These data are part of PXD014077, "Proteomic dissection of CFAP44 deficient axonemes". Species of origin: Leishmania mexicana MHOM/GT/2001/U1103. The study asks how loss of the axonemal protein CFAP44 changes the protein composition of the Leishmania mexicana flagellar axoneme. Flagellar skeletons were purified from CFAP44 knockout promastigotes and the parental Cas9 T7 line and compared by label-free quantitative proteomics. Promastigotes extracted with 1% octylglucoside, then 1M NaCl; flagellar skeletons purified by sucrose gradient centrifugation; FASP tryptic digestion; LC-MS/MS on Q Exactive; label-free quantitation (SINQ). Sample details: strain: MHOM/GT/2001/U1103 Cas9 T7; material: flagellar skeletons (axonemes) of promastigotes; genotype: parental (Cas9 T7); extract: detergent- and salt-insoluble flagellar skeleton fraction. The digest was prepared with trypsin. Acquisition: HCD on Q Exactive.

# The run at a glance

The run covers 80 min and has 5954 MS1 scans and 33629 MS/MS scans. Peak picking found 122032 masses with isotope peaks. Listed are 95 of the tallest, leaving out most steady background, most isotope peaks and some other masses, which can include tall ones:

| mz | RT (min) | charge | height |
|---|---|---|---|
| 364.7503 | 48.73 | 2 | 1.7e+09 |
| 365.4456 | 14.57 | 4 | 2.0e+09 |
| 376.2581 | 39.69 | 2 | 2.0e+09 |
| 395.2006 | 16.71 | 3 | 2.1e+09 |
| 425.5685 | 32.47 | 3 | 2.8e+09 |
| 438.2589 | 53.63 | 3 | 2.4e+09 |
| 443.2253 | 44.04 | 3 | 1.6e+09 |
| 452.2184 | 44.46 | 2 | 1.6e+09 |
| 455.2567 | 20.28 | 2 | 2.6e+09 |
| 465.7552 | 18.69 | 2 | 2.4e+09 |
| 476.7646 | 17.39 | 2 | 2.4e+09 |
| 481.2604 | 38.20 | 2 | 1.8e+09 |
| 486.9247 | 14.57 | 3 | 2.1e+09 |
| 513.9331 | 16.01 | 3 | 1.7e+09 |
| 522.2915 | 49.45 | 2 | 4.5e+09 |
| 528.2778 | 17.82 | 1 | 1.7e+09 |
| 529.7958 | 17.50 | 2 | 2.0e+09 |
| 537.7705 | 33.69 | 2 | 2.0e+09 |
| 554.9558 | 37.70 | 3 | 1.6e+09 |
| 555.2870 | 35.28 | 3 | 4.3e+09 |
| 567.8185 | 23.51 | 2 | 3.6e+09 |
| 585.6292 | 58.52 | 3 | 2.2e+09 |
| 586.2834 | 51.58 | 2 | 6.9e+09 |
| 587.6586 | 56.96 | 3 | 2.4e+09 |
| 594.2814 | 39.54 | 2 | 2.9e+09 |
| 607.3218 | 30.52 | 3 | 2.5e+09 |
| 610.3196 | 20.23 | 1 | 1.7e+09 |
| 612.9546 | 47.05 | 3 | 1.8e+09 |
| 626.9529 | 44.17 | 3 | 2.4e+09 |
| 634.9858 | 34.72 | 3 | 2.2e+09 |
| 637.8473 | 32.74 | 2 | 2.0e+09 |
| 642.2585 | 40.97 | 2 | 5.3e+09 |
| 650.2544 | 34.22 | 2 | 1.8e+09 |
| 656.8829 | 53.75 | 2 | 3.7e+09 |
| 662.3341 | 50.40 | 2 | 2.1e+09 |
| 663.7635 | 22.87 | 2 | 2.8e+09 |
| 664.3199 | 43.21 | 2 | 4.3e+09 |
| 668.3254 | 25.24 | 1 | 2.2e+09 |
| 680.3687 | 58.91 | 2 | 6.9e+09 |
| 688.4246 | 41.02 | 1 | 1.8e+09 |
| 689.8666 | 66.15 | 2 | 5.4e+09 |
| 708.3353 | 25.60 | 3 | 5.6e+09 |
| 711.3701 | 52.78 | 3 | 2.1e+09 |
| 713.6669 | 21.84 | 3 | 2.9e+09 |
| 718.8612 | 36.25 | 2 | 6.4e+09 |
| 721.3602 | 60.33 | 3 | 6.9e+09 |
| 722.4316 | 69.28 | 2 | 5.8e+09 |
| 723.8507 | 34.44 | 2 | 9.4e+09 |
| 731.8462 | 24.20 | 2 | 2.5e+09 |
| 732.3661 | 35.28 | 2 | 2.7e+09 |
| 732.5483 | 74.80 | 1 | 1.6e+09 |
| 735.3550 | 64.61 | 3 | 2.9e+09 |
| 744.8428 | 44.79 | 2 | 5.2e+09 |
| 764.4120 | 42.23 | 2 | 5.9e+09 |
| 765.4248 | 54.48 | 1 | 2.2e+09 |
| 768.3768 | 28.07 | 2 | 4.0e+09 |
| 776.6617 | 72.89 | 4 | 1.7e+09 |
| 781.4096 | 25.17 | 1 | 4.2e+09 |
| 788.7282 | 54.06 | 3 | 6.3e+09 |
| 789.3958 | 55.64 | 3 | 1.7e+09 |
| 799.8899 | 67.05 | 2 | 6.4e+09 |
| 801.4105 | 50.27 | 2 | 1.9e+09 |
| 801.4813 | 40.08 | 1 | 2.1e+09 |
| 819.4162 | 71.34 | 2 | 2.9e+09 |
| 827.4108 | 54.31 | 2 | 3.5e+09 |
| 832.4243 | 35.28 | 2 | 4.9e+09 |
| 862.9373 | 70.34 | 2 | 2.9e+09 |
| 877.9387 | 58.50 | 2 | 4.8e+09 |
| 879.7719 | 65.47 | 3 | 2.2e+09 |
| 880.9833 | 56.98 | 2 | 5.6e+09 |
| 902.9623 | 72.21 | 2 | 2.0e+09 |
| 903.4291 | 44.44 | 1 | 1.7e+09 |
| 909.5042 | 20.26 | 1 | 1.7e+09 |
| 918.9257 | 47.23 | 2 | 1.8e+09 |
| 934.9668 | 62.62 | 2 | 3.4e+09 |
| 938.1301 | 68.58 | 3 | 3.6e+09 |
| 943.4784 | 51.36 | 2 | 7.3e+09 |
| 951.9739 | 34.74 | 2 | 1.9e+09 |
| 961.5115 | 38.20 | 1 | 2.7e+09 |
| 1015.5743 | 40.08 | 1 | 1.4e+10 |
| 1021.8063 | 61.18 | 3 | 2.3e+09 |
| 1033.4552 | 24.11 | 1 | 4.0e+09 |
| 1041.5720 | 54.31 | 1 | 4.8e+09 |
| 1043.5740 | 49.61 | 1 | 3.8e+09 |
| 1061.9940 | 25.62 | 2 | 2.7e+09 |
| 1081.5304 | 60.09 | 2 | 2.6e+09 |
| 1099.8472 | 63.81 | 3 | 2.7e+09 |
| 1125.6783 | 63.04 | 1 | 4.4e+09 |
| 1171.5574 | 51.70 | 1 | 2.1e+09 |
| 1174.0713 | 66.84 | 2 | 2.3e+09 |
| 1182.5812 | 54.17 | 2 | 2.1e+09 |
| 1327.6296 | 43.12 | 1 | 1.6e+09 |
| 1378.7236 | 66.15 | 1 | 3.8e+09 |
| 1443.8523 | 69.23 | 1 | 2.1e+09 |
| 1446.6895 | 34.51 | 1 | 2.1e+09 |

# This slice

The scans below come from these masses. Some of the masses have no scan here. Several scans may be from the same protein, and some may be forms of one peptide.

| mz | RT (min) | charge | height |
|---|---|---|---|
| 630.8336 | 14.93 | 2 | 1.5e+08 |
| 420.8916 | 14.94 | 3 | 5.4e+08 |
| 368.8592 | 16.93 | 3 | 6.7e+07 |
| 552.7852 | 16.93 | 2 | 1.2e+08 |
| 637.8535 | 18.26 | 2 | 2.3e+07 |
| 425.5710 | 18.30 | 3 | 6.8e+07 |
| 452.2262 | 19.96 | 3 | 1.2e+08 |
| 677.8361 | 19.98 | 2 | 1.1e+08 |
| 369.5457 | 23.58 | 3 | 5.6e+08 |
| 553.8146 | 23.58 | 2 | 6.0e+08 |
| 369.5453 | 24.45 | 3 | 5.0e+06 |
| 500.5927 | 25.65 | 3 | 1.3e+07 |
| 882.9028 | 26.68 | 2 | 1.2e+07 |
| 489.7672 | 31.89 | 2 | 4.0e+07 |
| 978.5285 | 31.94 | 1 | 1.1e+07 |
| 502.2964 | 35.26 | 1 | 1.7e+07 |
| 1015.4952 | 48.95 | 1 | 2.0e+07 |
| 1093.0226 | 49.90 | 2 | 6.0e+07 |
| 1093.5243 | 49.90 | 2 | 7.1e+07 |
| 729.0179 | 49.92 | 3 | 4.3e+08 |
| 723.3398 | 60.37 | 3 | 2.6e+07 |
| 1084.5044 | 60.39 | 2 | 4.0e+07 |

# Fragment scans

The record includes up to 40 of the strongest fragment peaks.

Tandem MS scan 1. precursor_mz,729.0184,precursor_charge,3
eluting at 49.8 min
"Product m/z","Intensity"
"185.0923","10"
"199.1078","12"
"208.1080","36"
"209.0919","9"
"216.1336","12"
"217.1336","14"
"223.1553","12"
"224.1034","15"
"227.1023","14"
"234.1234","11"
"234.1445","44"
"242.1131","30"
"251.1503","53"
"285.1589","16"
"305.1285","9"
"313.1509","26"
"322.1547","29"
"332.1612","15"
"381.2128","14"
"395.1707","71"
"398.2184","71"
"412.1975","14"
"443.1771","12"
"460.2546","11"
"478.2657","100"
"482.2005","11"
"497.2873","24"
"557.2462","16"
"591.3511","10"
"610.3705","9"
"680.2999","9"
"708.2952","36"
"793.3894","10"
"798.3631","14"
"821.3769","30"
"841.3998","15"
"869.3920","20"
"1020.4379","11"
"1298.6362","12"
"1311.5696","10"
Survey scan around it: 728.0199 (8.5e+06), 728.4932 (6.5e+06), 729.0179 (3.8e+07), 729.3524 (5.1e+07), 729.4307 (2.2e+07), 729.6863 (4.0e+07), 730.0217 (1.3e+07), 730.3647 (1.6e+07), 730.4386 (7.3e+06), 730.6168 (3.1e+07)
Peak assignments:
234.1445 → y2
381.2128 → y3
478.2657 → y4
591.3511 → y5
1298.6362 → y11
412.1975 → b3
216.1336 → y2-H2O
460.2546 → y4-H2O
208.1080 → b2-H2O
209.0919 → b2-NH3
395.1707 → b3-NH3
557.2462 → b4-H2O
798.3631 → b7-H2O
869.3920 → b8-H2O
1311.5696 → b12-H2O
185.0923 → PS internal
199.1078 → PE-CO internal
223.1553 → HI-CO internal
224.1034 → PSG-H2O internal
227.1023 → PE internal
242.1131 → PSG internal
251.1503 → HI internal
313.1509 → PSGA internal
332.1612 → PFS internal
443.1771 → PETD internal
482.2005 → TDQH internal
708.2952 → PETDQH internal
Best match: QPWYPSGAPETDQHIPFSK
How sure: very likely, 90%
Also possible: -
Source protein: C2 domain-containing protein (LMXM_14_1440, E9APZ2)

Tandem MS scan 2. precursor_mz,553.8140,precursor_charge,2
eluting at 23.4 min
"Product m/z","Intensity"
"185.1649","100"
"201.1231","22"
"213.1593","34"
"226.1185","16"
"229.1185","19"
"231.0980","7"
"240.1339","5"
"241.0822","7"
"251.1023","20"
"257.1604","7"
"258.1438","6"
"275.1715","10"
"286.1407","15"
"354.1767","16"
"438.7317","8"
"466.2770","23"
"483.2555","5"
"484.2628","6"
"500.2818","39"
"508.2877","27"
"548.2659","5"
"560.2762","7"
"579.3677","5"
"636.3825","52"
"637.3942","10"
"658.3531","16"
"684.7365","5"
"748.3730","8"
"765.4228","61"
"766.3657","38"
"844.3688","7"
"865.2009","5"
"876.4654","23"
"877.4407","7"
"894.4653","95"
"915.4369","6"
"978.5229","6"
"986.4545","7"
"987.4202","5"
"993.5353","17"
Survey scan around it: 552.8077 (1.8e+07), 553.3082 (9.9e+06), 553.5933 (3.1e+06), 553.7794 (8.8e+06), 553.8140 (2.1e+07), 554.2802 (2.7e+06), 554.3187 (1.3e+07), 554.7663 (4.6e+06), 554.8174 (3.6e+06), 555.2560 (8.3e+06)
Peak assignments:
466.2770 → y3
636.3825 → y5
765.4228 → y6
894.4653 → y7
993.5353 → y8
213.1593 → b2
877.4407 → y7-NH3
438.7317 → y7-H2O++
185.1649 → a2
201.1231 → VE-CO internal
229.1185 → VE internal
Best match: LVEEGIYRK
How sure: near certain, 99%
Also possible: -
Source protein: C2 domain-containing protein (LMXM_14_1440, E9APZ2)

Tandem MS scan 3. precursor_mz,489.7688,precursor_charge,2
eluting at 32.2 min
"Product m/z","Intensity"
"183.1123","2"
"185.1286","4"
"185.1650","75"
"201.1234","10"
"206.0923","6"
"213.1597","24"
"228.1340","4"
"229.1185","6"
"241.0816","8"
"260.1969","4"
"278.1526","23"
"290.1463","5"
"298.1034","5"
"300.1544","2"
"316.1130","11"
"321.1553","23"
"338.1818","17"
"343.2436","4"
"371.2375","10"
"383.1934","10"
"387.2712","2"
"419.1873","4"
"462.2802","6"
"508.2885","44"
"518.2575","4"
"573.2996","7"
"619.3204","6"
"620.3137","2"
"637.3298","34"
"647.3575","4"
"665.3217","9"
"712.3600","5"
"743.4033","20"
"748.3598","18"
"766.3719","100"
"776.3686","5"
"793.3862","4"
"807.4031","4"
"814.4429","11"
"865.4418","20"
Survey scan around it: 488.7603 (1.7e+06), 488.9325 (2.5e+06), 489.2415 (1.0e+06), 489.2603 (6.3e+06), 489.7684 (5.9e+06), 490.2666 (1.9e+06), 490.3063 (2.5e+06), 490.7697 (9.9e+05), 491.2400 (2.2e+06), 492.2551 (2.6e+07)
Against scan 2, the neutral mass is about 128.09 Da lighter. The peaks in common include scan 2's b2. Moved by the same mass: scan 2's y3 to 338.1818 (y2 here), y5 to 508.2885 (y4 here), y6 to 637.3298 (y5 here), y7 to 766.3719 (y6 here), y8 to 865.4418 (y7 here).
Peak assignments:
338.1818 → y2
508.2885 → y4
637.3298 → y5
766.3719 → y6
865.4418 → y7
213.1597 → b2
321.1553 → y2-NH3
619.3204 → y5-H2O
748.3598 → y6-H2O
185.1650 → a2
201.1234 → VE-CO internal
229.1185 → VE internal
298.1034 → EEG-H2O internal
300.1544 → EGI internal
316.1130 → EEG internal
Best match: LVEEGIYR
How sure: near certain, 99%
Also possible: -
Source protein: C2 domain-containing protein (LMXM_14_1440, E9APZ2)

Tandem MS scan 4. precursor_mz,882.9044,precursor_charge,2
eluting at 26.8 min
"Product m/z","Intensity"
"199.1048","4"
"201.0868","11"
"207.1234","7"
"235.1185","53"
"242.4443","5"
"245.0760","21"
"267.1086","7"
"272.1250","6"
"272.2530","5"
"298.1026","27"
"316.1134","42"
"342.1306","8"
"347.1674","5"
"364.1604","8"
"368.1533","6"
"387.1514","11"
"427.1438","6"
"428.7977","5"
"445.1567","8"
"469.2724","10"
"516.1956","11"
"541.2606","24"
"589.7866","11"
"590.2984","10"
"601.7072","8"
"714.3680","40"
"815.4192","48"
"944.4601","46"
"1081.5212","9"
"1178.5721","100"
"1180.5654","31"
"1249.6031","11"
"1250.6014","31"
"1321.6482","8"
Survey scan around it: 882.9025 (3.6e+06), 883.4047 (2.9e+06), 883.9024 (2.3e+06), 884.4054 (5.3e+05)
Peak assignments:
714.3680 → y5
815.4192 → y6
944.4601 → y7
1081.5212 → y8
541.2606 → y8++
1178.5721 → y9
589.7866 → y9++
1249.6031 → y10
201.0868 → b2
316.1134 → b3
445.1567 → b4
516.1956 → b5
298.1026 → b3-H2O
427.1438 → b4-H2O
207.1234 → PH-CO internal
235.1185 → PH internal
245.0760 → DE internal
267.1086 → HE internal
272.1250 → EAA internal
364.1604 → PHE internal
368.1533 → HET internal
387.1514 → ADEA internal
Best match: EADEAAPHETPQWQR
How sure: near certain, 99%
Also possible: -
Source protein: C2 domain-containing protein (LMXM_14_1440, E9APZ2)

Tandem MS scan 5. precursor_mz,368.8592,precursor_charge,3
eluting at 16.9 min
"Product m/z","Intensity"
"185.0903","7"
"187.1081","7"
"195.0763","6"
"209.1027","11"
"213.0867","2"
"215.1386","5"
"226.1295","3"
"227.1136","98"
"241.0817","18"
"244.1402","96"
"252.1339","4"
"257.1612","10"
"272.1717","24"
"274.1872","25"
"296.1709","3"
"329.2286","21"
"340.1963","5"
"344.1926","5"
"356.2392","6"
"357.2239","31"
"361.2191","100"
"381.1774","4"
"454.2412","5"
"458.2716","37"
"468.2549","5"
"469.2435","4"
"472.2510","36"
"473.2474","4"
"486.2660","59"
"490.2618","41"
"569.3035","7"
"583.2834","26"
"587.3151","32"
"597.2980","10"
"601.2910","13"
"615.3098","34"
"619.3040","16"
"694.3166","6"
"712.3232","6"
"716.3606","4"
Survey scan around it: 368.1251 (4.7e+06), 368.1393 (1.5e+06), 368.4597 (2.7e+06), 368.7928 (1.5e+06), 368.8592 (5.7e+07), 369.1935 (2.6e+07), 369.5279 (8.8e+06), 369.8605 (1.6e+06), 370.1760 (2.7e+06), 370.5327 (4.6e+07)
Peak assignments:
274.1872 → y2
361.2191 → y3
490.2618 → y4
619.3040 → y5
244.1402 → b2
357.2239 → b3
486.2660 → b4
615.3098 → b5
257.1612 → y2-NH3
344.1926 → y3-NH3
472.2510 → y4-H2O
601.2910 → y5-H2O
226.1295 → b2-H2O
227.1136 → b2-NH3
340.1963 → b3-NH3
468.2549 → b4-H2O
469.2435 → b4-NH3
597.2980 → b5-H2O
329.2286 → a3
458.2716 → a4
587.3151 → a5
187.1081 → SV internal
Best match: SRIEEESVR
How sure: near certain, 99%
Also possible: -
Source protein: C2 domain-containing protein (LMXM_14_1440, E9APZ2)

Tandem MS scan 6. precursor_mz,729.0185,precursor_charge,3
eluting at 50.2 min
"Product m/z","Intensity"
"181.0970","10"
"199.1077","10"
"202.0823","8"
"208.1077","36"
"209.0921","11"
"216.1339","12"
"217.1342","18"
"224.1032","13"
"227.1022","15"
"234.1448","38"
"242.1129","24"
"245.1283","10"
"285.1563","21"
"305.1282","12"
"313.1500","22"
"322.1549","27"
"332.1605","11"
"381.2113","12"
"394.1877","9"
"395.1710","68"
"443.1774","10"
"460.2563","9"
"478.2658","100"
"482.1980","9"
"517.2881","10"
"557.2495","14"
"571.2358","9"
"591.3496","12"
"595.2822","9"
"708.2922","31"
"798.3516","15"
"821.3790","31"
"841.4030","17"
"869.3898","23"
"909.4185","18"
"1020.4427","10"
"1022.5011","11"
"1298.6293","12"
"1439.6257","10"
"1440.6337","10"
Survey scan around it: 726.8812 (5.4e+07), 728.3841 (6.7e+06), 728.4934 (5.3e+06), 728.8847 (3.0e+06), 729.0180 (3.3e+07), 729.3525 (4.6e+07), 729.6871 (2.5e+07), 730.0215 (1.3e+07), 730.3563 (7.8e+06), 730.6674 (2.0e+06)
Same precursor as scan 1 and at about the same time. Shared peaks include that scan's y2, y3, y4, y5 and y11.
Peak assignments:
234.1448 → y2
381.2113 → y3
478.2658 → y4
591.3496 → y5
1298.6293 → y11
216.1339 → y2-H2O
460.2563 → y4-H2O
208.1077 → b2-H2O
209.0921 → b2-NH3
394.1877 → b3-H2O
395.1710 → b3-NH3
557.2495 → b4-H2O
798.3516 → b7-H2O
869.3898 → b8-H2O
1439.6257 → b13-H2O
199.1077 → PE-CO internal
217.1342 → PF-CO internal
224.1032 → PSG-H2O internal
227.1022 → PE internal
242.1129 → PSG internal
245.1283 → PF internal
313.1500 → PSGA internal
332.1605 → PFS internal
443.1774 → PETD internal
482.1980 → TDQH internal
571.2358 → PETDQ internal
708.2922 → PETDQH internal
1440.6337 → b13-H2O iso1
Best match: QPWYPSGAPETDQHIPFSK
How sure: very likely, 90%
Also possible: -
Source protein: C2 domain-containing protein (LMXM_14_1440, E9APZ2)

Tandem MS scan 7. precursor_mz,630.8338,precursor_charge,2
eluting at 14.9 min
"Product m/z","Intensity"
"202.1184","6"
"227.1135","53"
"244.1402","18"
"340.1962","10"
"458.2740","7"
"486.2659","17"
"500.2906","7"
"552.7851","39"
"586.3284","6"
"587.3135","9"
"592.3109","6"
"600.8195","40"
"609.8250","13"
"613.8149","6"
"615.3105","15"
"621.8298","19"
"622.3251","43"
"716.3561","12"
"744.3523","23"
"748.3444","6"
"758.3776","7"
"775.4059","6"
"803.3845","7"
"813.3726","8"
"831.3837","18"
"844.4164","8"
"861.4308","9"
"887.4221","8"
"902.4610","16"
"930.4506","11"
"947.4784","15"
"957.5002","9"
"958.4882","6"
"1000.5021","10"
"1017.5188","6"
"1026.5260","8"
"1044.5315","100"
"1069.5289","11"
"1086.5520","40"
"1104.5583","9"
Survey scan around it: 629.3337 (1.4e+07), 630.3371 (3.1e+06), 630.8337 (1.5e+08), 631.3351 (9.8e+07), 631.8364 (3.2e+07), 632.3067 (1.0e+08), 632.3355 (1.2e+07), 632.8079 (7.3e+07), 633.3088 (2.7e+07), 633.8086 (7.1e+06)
Relative to scan 5, the neutral mass is about 156.10 Da heavier. Recurring here: scan 5's b2, b4 and b5. Shifted by that mass: that scan's y5 to 775.4059 (y6 here).
Peak assignments:
775.4059 → y6
587.3135 → y9++
244.1402 → b2
486.2659 → b4
615.3105 → b5
744.3523 → b6
831.3837 → b7
930.4506 → b8
1086.5520 → b9
500.2906 → y4-NH3
758.3776 → y6-NH3
887.4221 → y7-NH3
1000.5021 → y8-NH3
227.1135 → b2-NH3
340.1962 → b3-NH3
813.3726 → b7-H2O
1069.5289 → b9-NH3
458.2740 → a4
716.3561 → a6
803.3845 → a7
902.4610 → a8
621.8298 → p-H2O++
622.3251 → p-NH3++
Best match: SRIEEESVRR
How sure: very likely, 90%
Also possible: -
Source protein: C2 domain-containing protein (LMXM_14_1440, E9APZ2)

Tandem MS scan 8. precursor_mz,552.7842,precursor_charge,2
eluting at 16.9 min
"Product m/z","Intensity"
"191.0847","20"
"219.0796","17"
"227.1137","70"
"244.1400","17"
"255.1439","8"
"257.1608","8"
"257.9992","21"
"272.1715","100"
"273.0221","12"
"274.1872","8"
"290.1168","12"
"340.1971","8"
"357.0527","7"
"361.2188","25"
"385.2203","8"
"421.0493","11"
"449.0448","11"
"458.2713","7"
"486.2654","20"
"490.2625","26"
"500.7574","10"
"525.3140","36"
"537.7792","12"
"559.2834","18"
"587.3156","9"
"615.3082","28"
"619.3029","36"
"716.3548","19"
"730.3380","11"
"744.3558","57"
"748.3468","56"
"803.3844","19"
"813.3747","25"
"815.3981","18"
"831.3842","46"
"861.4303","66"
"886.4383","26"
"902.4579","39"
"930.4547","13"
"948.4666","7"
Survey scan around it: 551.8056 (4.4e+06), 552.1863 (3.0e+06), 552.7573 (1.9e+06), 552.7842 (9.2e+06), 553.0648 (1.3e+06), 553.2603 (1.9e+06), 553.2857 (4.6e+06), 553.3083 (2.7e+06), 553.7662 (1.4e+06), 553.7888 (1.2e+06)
Same neutral mass as scan 5, in a different charge state and at about the same time. Recurring here: scan 5's b2, b4, b5, y2, y3, y4 and y5.
Peak assignments:
274.1872 → y2
361.2188 → y3
490.2625 → y4
619.3029 → y5
748.3468 → y6
861.4303 → y7
244.1400 → b2
486.2654 → b4
615.3082 → b5
744.3558 → b6
831.3842 → b7
930.4547 → b8
257.1608 → y2-NH3
730.3380 → y6-H2O
500.7574 → y8-NH3++
227.1137 → b2-NH3
340.1971 → b3-NH3
813.3747 → b7-H2O
458.2713 → a4
587.3156 → a5
716.3548 → a6
803.3844 → a7
902.4579 → a8
Best match: SRIEEESVR
How sure: near certain, 99%
Also possible: -
Source protein: C2 domain-containing protein (LMXM_14_1440, E9APZ2)

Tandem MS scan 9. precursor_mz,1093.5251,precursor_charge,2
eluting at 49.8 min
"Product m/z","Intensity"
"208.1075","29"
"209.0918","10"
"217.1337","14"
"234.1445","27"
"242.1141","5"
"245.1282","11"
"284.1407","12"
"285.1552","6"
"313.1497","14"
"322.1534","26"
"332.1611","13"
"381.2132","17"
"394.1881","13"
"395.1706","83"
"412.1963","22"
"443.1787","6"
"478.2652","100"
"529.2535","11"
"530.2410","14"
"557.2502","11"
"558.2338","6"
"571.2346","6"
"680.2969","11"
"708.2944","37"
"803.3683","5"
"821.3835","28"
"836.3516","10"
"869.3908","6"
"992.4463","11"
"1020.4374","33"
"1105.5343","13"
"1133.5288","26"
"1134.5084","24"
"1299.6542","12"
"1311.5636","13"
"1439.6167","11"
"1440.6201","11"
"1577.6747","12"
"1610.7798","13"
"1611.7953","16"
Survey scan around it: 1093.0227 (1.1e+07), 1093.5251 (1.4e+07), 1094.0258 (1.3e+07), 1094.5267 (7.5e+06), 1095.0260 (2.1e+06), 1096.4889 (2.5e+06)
Peak assignments:
234.1445 → y2
381.2132 → y3
478.2652 → y4
1610.7798 → y15
412.1963 → b3
208.1075 → b2-H2O
209.0918 → b2-NH3
394.1881 → b3-H2O
395.1706 → b3-NH3
557.2502 → b4-H2O
558.2338 → b4-NH3
869.3908 → b8-H2O
1311.5636 → b12-H2O
1439.6167 → b13-H2O
1577.6747 → b14-NH3
217.1337 → PF-CO internal
242.1141 → PSG internal
245.1282 → PF internal
284.1407 → PW internal
313.1497 → PSGA internal
332.1611 → PFS internal
443.1787 → PETD internal
571.2346 → PETDQ internal
708.2944 → PETDQH internal
1440.6201 → b13-H2O iso1
1611.7953 → y15 iso1
Best match: QPWYPSGAPETDQHIPFSK picked at isotope +1
How sure: very likely, 90%
Also possible: -
Source protein: C2 domain-containing protein (LMXM_14_1440, E9APZ2)

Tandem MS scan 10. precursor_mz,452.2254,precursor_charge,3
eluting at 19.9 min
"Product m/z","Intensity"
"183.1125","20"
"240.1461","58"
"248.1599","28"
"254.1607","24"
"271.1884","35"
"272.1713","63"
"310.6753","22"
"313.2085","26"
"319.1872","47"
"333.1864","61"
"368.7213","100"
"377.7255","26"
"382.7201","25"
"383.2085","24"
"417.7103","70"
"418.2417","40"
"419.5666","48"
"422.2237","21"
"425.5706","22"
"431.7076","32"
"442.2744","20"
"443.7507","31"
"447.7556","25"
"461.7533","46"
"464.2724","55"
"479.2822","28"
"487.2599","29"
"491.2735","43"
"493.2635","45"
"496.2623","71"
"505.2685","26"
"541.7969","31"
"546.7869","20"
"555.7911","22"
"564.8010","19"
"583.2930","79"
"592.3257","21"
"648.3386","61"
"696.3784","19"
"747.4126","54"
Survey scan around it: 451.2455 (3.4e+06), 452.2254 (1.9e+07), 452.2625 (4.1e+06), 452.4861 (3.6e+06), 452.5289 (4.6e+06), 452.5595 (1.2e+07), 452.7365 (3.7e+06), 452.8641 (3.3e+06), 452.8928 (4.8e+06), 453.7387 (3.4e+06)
Peak assignments:
248.1599 → y2
422.2237 → y4
493.2635 → y5
592.3257 → y6
313.2085 → b2
431.7076 → b6++
479.2822 → b4-H3PO4
240.1461 → b4-H3PO4++
333.1864 → b5-H3PO4++
382.7201 → b6-H3PO4++
418.2417 → b7-H3PO4++
461.7533 → b8-H3PO4++
505.2685 → b9-H3PO4++
555.7911 → b10-H3PO4++
419.5666 → p-H3PO4+++
Best match: RRPS(ph)WVASSTK
How sure: near certain, 98%
Also possible: -
Source protein: C2 domain-containing protein (LMXM_14_1440, E9APZ2)

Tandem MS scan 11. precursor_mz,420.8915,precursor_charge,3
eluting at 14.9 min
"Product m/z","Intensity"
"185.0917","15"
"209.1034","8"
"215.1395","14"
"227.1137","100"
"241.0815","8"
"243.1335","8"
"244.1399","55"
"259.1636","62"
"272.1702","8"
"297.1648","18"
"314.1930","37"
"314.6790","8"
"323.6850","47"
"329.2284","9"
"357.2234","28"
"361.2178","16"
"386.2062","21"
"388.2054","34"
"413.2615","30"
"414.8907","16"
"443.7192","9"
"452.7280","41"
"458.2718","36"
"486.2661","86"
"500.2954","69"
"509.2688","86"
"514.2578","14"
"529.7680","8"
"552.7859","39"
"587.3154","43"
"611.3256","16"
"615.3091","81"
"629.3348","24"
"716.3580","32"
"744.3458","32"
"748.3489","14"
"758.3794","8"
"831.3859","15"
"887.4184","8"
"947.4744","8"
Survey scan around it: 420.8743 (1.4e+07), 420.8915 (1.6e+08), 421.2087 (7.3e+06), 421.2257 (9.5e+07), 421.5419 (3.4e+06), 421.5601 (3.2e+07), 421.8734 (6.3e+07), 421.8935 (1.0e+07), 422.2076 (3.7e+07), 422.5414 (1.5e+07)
Same neutral mass as scan 7, at another charge and at about the same time. Recurring here: scan 7's b2, b4, b5, b6, b7 and y9++.
Peak assignments:
259.1636 → y4++
323.6850 → y5++
388.2054 → y6++
452.7280 → y7++
509.2688 → y8++
587.3154 → y9++
244.1399 → b2
357.2234 → b3
486.2661 → b4
615.3091 → b5
744.3458 → b6
831.3859 → b7
314.1930 → y2-NH3
413.2615 → y3-NH3
500.2954 → y4-NH3
629.3348 → y5-NH3
314.6790 → y5-H2O++
758.3794 → y6-NH3
887.4184 → y7-NH3
443.7192 → y7-H2O++
227.1137 → b2-NH3
329.2284 → a3
458.2718 → a4
716.3580 → a6
414.8907 → p-H2O+++
215.1395 → IE-CO internal
243.1335 → IE internal
Best match: SRIEEESVRR
How sure: very likely, 90%
Also possible: -
Source protein: C2 domain-containing protein (LMXM_14_1440, E9APZ2)

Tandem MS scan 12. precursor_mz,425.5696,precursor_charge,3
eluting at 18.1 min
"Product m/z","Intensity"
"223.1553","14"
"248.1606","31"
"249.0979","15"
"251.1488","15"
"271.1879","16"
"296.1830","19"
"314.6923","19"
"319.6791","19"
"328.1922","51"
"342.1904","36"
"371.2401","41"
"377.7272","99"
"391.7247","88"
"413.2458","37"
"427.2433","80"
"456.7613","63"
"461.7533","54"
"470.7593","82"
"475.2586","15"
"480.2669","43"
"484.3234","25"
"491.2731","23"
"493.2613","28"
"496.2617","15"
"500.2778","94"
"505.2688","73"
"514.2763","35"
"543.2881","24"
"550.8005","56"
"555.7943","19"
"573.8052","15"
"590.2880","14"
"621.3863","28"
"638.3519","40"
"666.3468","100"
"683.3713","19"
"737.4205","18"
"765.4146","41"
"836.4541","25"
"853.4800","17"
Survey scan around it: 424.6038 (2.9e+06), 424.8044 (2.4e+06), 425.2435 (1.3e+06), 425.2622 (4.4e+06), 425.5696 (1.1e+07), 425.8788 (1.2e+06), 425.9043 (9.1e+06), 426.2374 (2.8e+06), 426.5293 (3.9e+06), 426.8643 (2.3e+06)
Relative to scan 10, this peptide measures about 79.97 Da lighter. Shared peaks include scan 10's y2 and y5. Moved by the same mass, divided by the ion's charge: scan 10's b6++ to 391.7247.
Peak assignments:
248.1606 → y2
493.2613 → y5
683.3713 → b5
342.1904 → b5++
391.7247 → b6++
853.4800 → b7
427.2433 → b7++
470.7593 → b8++
514.2763 → b9++
550.8005 → y10-H2O++
296.1830 → b2-NH3
480.2669 → b4-NH3
666.3468 → b5-NH3
765.4146 → b6-NH3
836.4541 → b7-NH3
461.7533 → b8-H2O++
505.2688 → b9-H2O++
555.7943 → b10-H2O++
Best match: RRPSWVASSTK
How sure: near certain, 99%
Also possible: -
Source protein: C2 domain-containing protein (LMXM_14_1440, E9APZ2)

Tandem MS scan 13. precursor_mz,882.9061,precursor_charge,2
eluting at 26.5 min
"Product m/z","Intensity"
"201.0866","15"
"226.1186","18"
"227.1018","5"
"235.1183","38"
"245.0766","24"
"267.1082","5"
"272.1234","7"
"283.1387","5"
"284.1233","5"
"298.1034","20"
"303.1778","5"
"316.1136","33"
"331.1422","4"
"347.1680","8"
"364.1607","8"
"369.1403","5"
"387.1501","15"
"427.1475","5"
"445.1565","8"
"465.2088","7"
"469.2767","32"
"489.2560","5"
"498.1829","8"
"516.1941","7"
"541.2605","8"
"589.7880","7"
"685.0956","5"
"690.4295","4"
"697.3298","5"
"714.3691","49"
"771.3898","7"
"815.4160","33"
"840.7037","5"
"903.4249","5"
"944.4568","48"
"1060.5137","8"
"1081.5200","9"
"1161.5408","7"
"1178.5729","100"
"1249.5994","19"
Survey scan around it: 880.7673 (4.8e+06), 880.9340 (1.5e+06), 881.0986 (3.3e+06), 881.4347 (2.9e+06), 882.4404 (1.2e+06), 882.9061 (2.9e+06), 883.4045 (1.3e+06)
The same precursor as scan 4 and at about the same time. Shared peaks include that scan's y5, y6, y7, y8, y8++, y9, y9++ and y10.
Peak assignments:
303.1778 → y2
489.2560 → y3
714.3691 → y5
815.4160 → y6
944.4568 → y7
1081.5200 → y8
541.2605 → y8++
1178.5729 → y9
589.7880 → y9++
1249.5994 → y10
201.0866 → b2
316.1136 → b3
445.1565 → b4
516.1941 → b5
1161.5408 → y9-NH3
298.1034 → b3-H2O
427.1475 → b4-H2O
498.1829 → b5-H2O
226.1186 → PQ internal
235.1183 → PH internal
245.0766 → DE internal
267.1082 → HE internal
272.1234 → EAA internal
364.1607 → PHE internal
387.1501 → ADEA internal
465.2088 → PHET internal
Best match: EADEAAPHETPQWQR
How sure: near certain, 99%
Also possible: -
Source protein: C2 domain-containing protein (LMXM_14_1440, E9APZ2)

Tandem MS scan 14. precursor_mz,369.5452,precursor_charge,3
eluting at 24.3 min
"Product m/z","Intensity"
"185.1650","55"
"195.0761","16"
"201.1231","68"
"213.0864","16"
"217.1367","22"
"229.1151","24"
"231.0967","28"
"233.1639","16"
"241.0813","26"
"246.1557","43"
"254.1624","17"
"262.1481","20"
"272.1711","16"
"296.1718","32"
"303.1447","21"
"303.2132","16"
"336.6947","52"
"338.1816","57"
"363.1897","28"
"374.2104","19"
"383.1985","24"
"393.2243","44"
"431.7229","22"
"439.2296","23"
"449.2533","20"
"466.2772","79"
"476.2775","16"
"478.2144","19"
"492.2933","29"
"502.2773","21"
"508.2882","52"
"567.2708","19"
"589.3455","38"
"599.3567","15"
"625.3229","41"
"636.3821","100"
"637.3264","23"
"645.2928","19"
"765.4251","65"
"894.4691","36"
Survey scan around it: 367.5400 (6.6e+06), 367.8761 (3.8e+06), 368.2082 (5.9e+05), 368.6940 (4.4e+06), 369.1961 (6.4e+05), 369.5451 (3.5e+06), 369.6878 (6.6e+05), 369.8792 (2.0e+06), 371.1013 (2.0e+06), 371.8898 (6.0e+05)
Same neutral mass as scan 2, at another charge. Recurring here: that scan's y3, y5, y6 and y7.
Peak assignments:
303.2132 → y2
466.2772 → y3
636.3821 → y5
765.4251 → y6
894.4691 → y7
449.2533 → y3-NH3
374.2104 → y6-H2O++
185.1650 → a2
Best match: LVEEGIYRK
How sure: near certain, 99%
Also possible: -
Source protein: C2 domain-containing protein (LMXM_14_1440, E9APZ2)

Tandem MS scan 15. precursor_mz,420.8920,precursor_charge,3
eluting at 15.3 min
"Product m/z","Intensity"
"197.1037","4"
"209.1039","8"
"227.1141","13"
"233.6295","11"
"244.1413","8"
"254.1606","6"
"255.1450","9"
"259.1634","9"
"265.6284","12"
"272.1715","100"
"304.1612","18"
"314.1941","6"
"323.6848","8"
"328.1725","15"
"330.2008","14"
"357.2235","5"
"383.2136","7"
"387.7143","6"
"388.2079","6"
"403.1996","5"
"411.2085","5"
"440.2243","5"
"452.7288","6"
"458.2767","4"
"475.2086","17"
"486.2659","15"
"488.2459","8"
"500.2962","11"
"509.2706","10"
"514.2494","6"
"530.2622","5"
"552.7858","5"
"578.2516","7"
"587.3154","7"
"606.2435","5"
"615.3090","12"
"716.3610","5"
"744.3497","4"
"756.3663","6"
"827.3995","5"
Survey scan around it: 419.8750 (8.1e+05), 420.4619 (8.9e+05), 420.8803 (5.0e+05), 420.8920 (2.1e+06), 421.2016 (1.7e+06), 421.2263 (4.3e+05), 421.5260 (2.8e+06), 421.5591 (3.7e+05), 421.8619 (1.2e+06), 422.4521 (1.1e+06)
Same neutral mass as scan 7, at another charge and at about the same time. The peaks in common include scan 7's b2, b4, b5, b6 and y9++.
Peak assignments:
259.1634 → y4++
323.6848 → y5++
388.2079 → y6++
452.7288 → y7++
509.2706 → y8++
587.3154 → y9++
244.1413 → b2
357.2235 → b3
486.2659 → b4
615.3090 → b5
744.3497 → b6
314.1941 → y2-NH3
500.2962 → y4-NH3
227.1141 → b2-NH3
716.3610 → a6
Best match: SRIEEESVRR
How sure: near certain, 99%
Also possible: -
Source protein: C2 domain-containing protein (LMXM_14_1440, E9APZ2)

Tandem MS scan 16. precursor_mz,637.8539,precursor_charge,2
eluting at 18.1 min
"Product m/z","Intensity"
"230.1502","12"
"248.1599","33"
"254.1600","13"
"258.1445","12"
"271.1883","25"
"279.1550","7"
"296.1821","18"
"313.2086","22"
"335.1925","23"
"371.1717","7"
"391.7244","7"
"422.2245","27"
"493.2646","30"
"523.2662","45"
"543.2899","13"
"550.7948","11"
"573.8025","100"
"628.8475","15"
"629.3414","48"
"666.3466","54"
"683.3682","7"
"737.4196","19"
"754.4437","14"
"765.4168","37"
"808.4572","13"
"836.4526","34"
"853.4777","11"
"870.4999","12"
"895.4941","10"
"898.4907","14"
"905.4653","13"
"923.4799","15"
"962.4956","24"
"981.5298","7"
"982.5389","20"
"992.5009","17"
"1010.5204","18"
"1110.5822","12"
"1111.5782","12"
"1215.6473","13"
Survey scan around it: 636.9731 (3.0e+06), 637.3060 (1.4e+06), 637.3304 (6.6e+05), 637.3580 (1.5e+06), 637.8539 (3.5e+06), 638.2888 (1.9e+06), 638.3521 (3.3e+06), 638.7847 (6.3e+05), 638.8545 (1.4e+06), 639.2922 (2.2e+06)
The same neutral mass as scan 12, in a different charge state and at about the same time. Recurring here: that scan's b5, b6++, b7, y2 and y5.
Peak assignments:
248.1599 → y2
335.1925 → y3
422.2245 → y4
493.2646 → y5
962.4956 → y9
313.2086 → b2
683.3682 → b5
391.7244 → b6++
853.4777 → b7
230.1502 → y2-H2O
550.7948 → y10-H2O++
296.1821 → b2-NH3
666.3466 → b5-NH3
765.4168 → b6-NH3
836.4526 → b7-NH3
923.4799 → b8-NH3
1010.5204 → b9-NH3
1110.5822 → b10-H2O
628.8475 → p-H2O++
629.3414 → p-NH3++
254.1600 → RP internal
258.1445 → VAS internal
371.1717 → PSW internal
1111.5782 → b10-H2O iso1
Best match: RRPSWVASSTK
How sure: near certain, 99%
Also possible: -
Source protein: C2 domain-containing protein (LMXM_14_1440, E9APZ2)

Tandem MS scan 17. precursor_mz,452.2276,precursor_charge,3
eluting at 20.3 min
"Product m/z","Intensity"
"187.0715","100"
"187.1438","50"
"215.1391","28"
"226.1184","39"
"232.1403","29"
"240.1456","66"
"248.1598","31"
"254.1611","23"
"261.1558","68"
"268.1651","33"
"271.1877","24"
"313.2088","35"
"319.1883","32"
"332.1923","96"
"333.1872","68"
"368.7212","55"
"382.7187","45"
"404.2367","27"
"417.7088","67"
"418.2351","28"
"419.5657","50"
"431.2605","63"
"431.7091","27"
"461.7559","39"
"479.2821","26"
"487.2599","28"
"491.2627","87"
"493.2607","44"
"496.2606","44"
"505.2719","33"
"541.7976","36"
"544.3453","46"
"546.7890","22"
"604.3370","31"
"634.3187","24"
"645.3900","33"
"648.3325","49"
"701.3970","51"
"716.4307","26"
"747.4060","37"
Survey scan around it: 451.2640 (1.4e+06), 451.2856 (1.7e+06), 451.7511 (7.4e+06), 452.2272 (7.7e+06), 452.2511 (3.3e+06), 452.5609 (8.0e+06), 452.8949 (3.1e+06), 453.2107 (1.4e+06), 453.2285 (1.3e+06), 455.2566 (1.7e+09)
The same precursor as scan 10 and at about the same time. The peaks in common include scan 10's b2, b6++, y2 and y5.
Peak assignments:
248.1598 → y2
493.2607 → y5
313.2088 → b2
431.7091 → b6++
479.2821 → b4-H3PO4
240.1456 → b4-H3PO4++
333.1872 → b5-H3PO4++
382.7187 → b6-H3PO4++
418.2351 → b7-H3PO4++
461.7559 → b8-H3PO4++
505.2719 → b9-H3PO4++
419.5657 → p-H3PO4+++
Best match: RRPS(ph)WVASSTK
How sure: near certain, 98%
Also possible: -
Source protein: C2 domain-containing protein (LMXM_14_1440, E9APZ2)

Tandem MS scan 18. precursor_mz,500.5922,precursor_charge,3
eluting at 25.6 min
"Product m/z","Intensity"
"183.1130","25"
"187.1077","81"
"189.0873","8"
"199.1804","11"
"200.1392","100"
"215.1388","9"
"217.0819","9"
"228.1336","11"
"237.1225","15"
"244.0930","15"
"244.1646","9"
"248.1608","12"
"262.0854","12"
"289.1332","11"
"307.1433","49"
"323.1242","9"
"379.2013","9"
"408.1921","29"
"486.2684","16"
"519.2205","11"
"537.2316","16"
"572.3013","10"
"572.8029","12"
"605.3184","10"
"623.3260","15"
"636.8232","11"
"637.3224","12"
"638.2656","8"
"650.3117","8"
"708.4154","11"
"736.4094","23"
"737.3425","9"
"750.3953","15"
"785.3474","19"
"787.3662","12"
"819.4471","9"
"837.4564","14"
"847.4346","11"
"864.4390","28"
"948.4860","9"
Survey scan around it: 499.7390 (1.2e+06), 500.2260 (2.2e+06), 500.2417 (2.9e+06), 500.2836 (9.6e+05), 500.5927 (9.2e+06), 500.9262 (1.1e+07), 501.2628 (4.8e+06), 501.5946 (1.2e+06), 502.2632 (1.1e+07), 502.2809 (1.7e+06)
Peak assignments:
307.1433 → y2
408.1921 → y3
537.2316 → y4
650.3117 → y5
787.3662 → y6
572.3013 → y9++
636.8232 → y10++
228.1336 → b2
289.1332 → y2-H2O
519.2205 → y4-H2O
200.1392 → a2
486.2684 → ESIR internal
572.8029 → y9++ iso1
637.3224 → y10++ iso1
Best match: NIESIRHLETC(cam)K
How sure: near certain, 99%
Also possible: -
Source protein: C2 domain-containing protein (LMXM_14_1440, E9APZ2)

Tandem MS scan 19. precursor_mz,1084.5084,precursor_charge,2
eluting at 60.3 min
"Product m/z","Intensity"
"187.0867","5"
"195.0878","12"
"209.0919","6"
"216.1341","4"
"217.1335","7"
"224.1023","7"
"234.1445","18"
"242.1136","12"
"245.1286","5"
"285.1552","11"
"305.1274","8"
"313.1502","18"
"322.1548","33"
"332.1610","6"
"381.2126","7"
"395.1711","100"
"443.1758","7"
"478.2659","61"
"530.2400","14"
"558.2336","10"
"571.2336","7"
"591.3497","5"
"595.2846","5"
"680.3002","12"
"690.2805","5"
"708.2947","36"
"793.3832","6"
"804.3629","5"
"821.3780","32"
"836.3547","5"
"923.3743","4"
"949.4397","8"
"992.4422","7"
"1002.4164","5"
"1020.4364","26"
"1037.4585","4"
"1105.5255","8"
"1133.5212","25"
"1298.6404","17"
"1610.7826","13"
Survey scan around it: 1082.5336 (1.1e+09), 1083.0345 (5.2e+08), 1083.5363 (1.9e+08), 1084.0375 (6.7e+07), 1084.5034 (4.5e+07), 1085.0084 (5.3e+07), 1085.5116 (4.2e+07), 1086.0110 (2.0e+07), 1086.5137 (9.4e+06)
Compared with scan 1, this peptide measures about 17.03 Da lighter. Recurring here: scan 1's y2, y3, y4, y5 and y11. Shifted by that mass: that scan's b3 to 395.1711.
Peak assignments:
234.1445 → y2
381.2126 → y3
478.2659 → y4
591.3497 → y5
1298.6404 → y11
1610.7826 → y15
209.0919 → b2
395.1711 → b3
558.2336 → b4
216.1341 → y2-H2O
530.2400 → a4
217.1335 → PF-CO internal
224.1023 → PSG-H2O internal
242.1136 → PSG internal
245.1286 → PF internal
313.1502 → PSGA internal
332.1610 → PFS internal
443.1758 → PETD internal
571.2336 → PETDQ internal
708.2947 → PETDQH internal
Best match: (pyro)-QPWYPSGAPETDQHIPFSK
How sure: very likely, 90%
Also possible: -
Source protein: C2 domain-containing protein (LMXM_14_1440, E9APZ2)

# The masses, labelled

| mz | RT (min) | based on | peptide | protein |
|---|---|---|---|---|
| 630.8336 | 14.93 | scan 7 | SRIEEESVRR | C2 domain-containing protein (E9APZ2) |
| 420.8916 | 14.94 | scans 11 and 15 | SRIEEESVRR | C2 domain-containing protein (E9APZ2) |
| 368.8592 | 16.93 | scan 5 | SRIEEESVR | C2 domain-containing protein (E9APZ2) |
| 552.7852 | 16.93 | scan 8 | SRIEEESVR | C2 domain-containing protein (E9APZ2) |
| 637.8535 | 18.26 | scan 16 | RRPSWVASSTK | C2 domain-containing protein (E9APZ2) |
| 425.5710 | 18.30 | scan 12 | RRPSWVASSTK | C2 domain-containing protein (E9APZ2) |
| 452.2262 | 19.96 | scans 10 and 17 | RRPS(ph)WVASSTK | C2 domain-containing protein (E9APZ2) |
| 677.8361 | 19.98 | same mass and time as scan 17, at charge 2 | RRPS(ph)WVASSTK | C2 domain-containing protein (E9APZ2) |
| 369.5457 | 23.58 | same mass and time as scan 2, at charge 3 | LVEEGIYRK | C2 domain-containing protein (E9APZ2) |
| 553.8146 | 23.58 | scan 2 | LVEEGIYRK | C2 domain-containing protein (E9APZ2) |
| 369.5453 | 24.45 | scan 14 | LVEEGIYRK | C2 domain-containing protein (E9APZ2) |
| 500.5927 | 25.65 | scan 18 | NIESIRHLETC(cam)K | C2 domain-containing protein (E9APZ2) |
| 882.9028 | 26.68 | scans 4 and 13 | EADEAAPHETPQWQR | C2 domain-containing protein (E9APZ2) |
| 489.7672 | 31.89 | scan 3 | LVEEGIYR | C2 domain-containing protein (E9APZ2) |
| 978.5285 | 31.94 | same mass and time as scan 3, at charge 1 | LVEEGIYR | C2 domain-containing protein (E9APZ2) |
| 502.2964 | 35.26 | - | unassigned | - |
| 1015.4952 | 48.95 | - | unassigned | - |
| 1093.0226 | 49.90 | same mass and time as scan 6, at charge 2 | QPWYPSGAPETDQHIPFSK | C2 domain-containing protein (E9APZ2) |
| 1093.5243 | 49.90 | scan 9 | QPWYPSGAPETDQHIPFSK picked at isotope +1 | C2 domain-containing protein (E9APZ2) |
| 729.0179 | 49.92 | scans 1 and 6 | QPWYPSGAPETDQHIPFSK | C2 domain-containing protein (E9APZ2) |
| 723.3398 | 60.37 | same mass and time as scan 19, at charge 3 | (pyro)-QPWYPSGAPETDQHIPFSK | C2 domain-containing protein (E9APZ2) |
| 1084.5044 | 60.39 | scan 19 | (pyro)-QPWYPSGAPETDQHIPFSK | C2 domain-containing protein (E9APZ2) |

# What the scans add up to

- Scans 1, 2, 3, 4, 5, 6, 7, 8, 9, 10, 11, 12, 13, 14, 15, 16, 17, 18 and 19: 8 peptides of C2 domain-containing protein (LMXM_14_1440, E9APZ2). These scans cover residues 532-540, 615-629, 887-897, 903-921 and 928-949 of its 966 residues.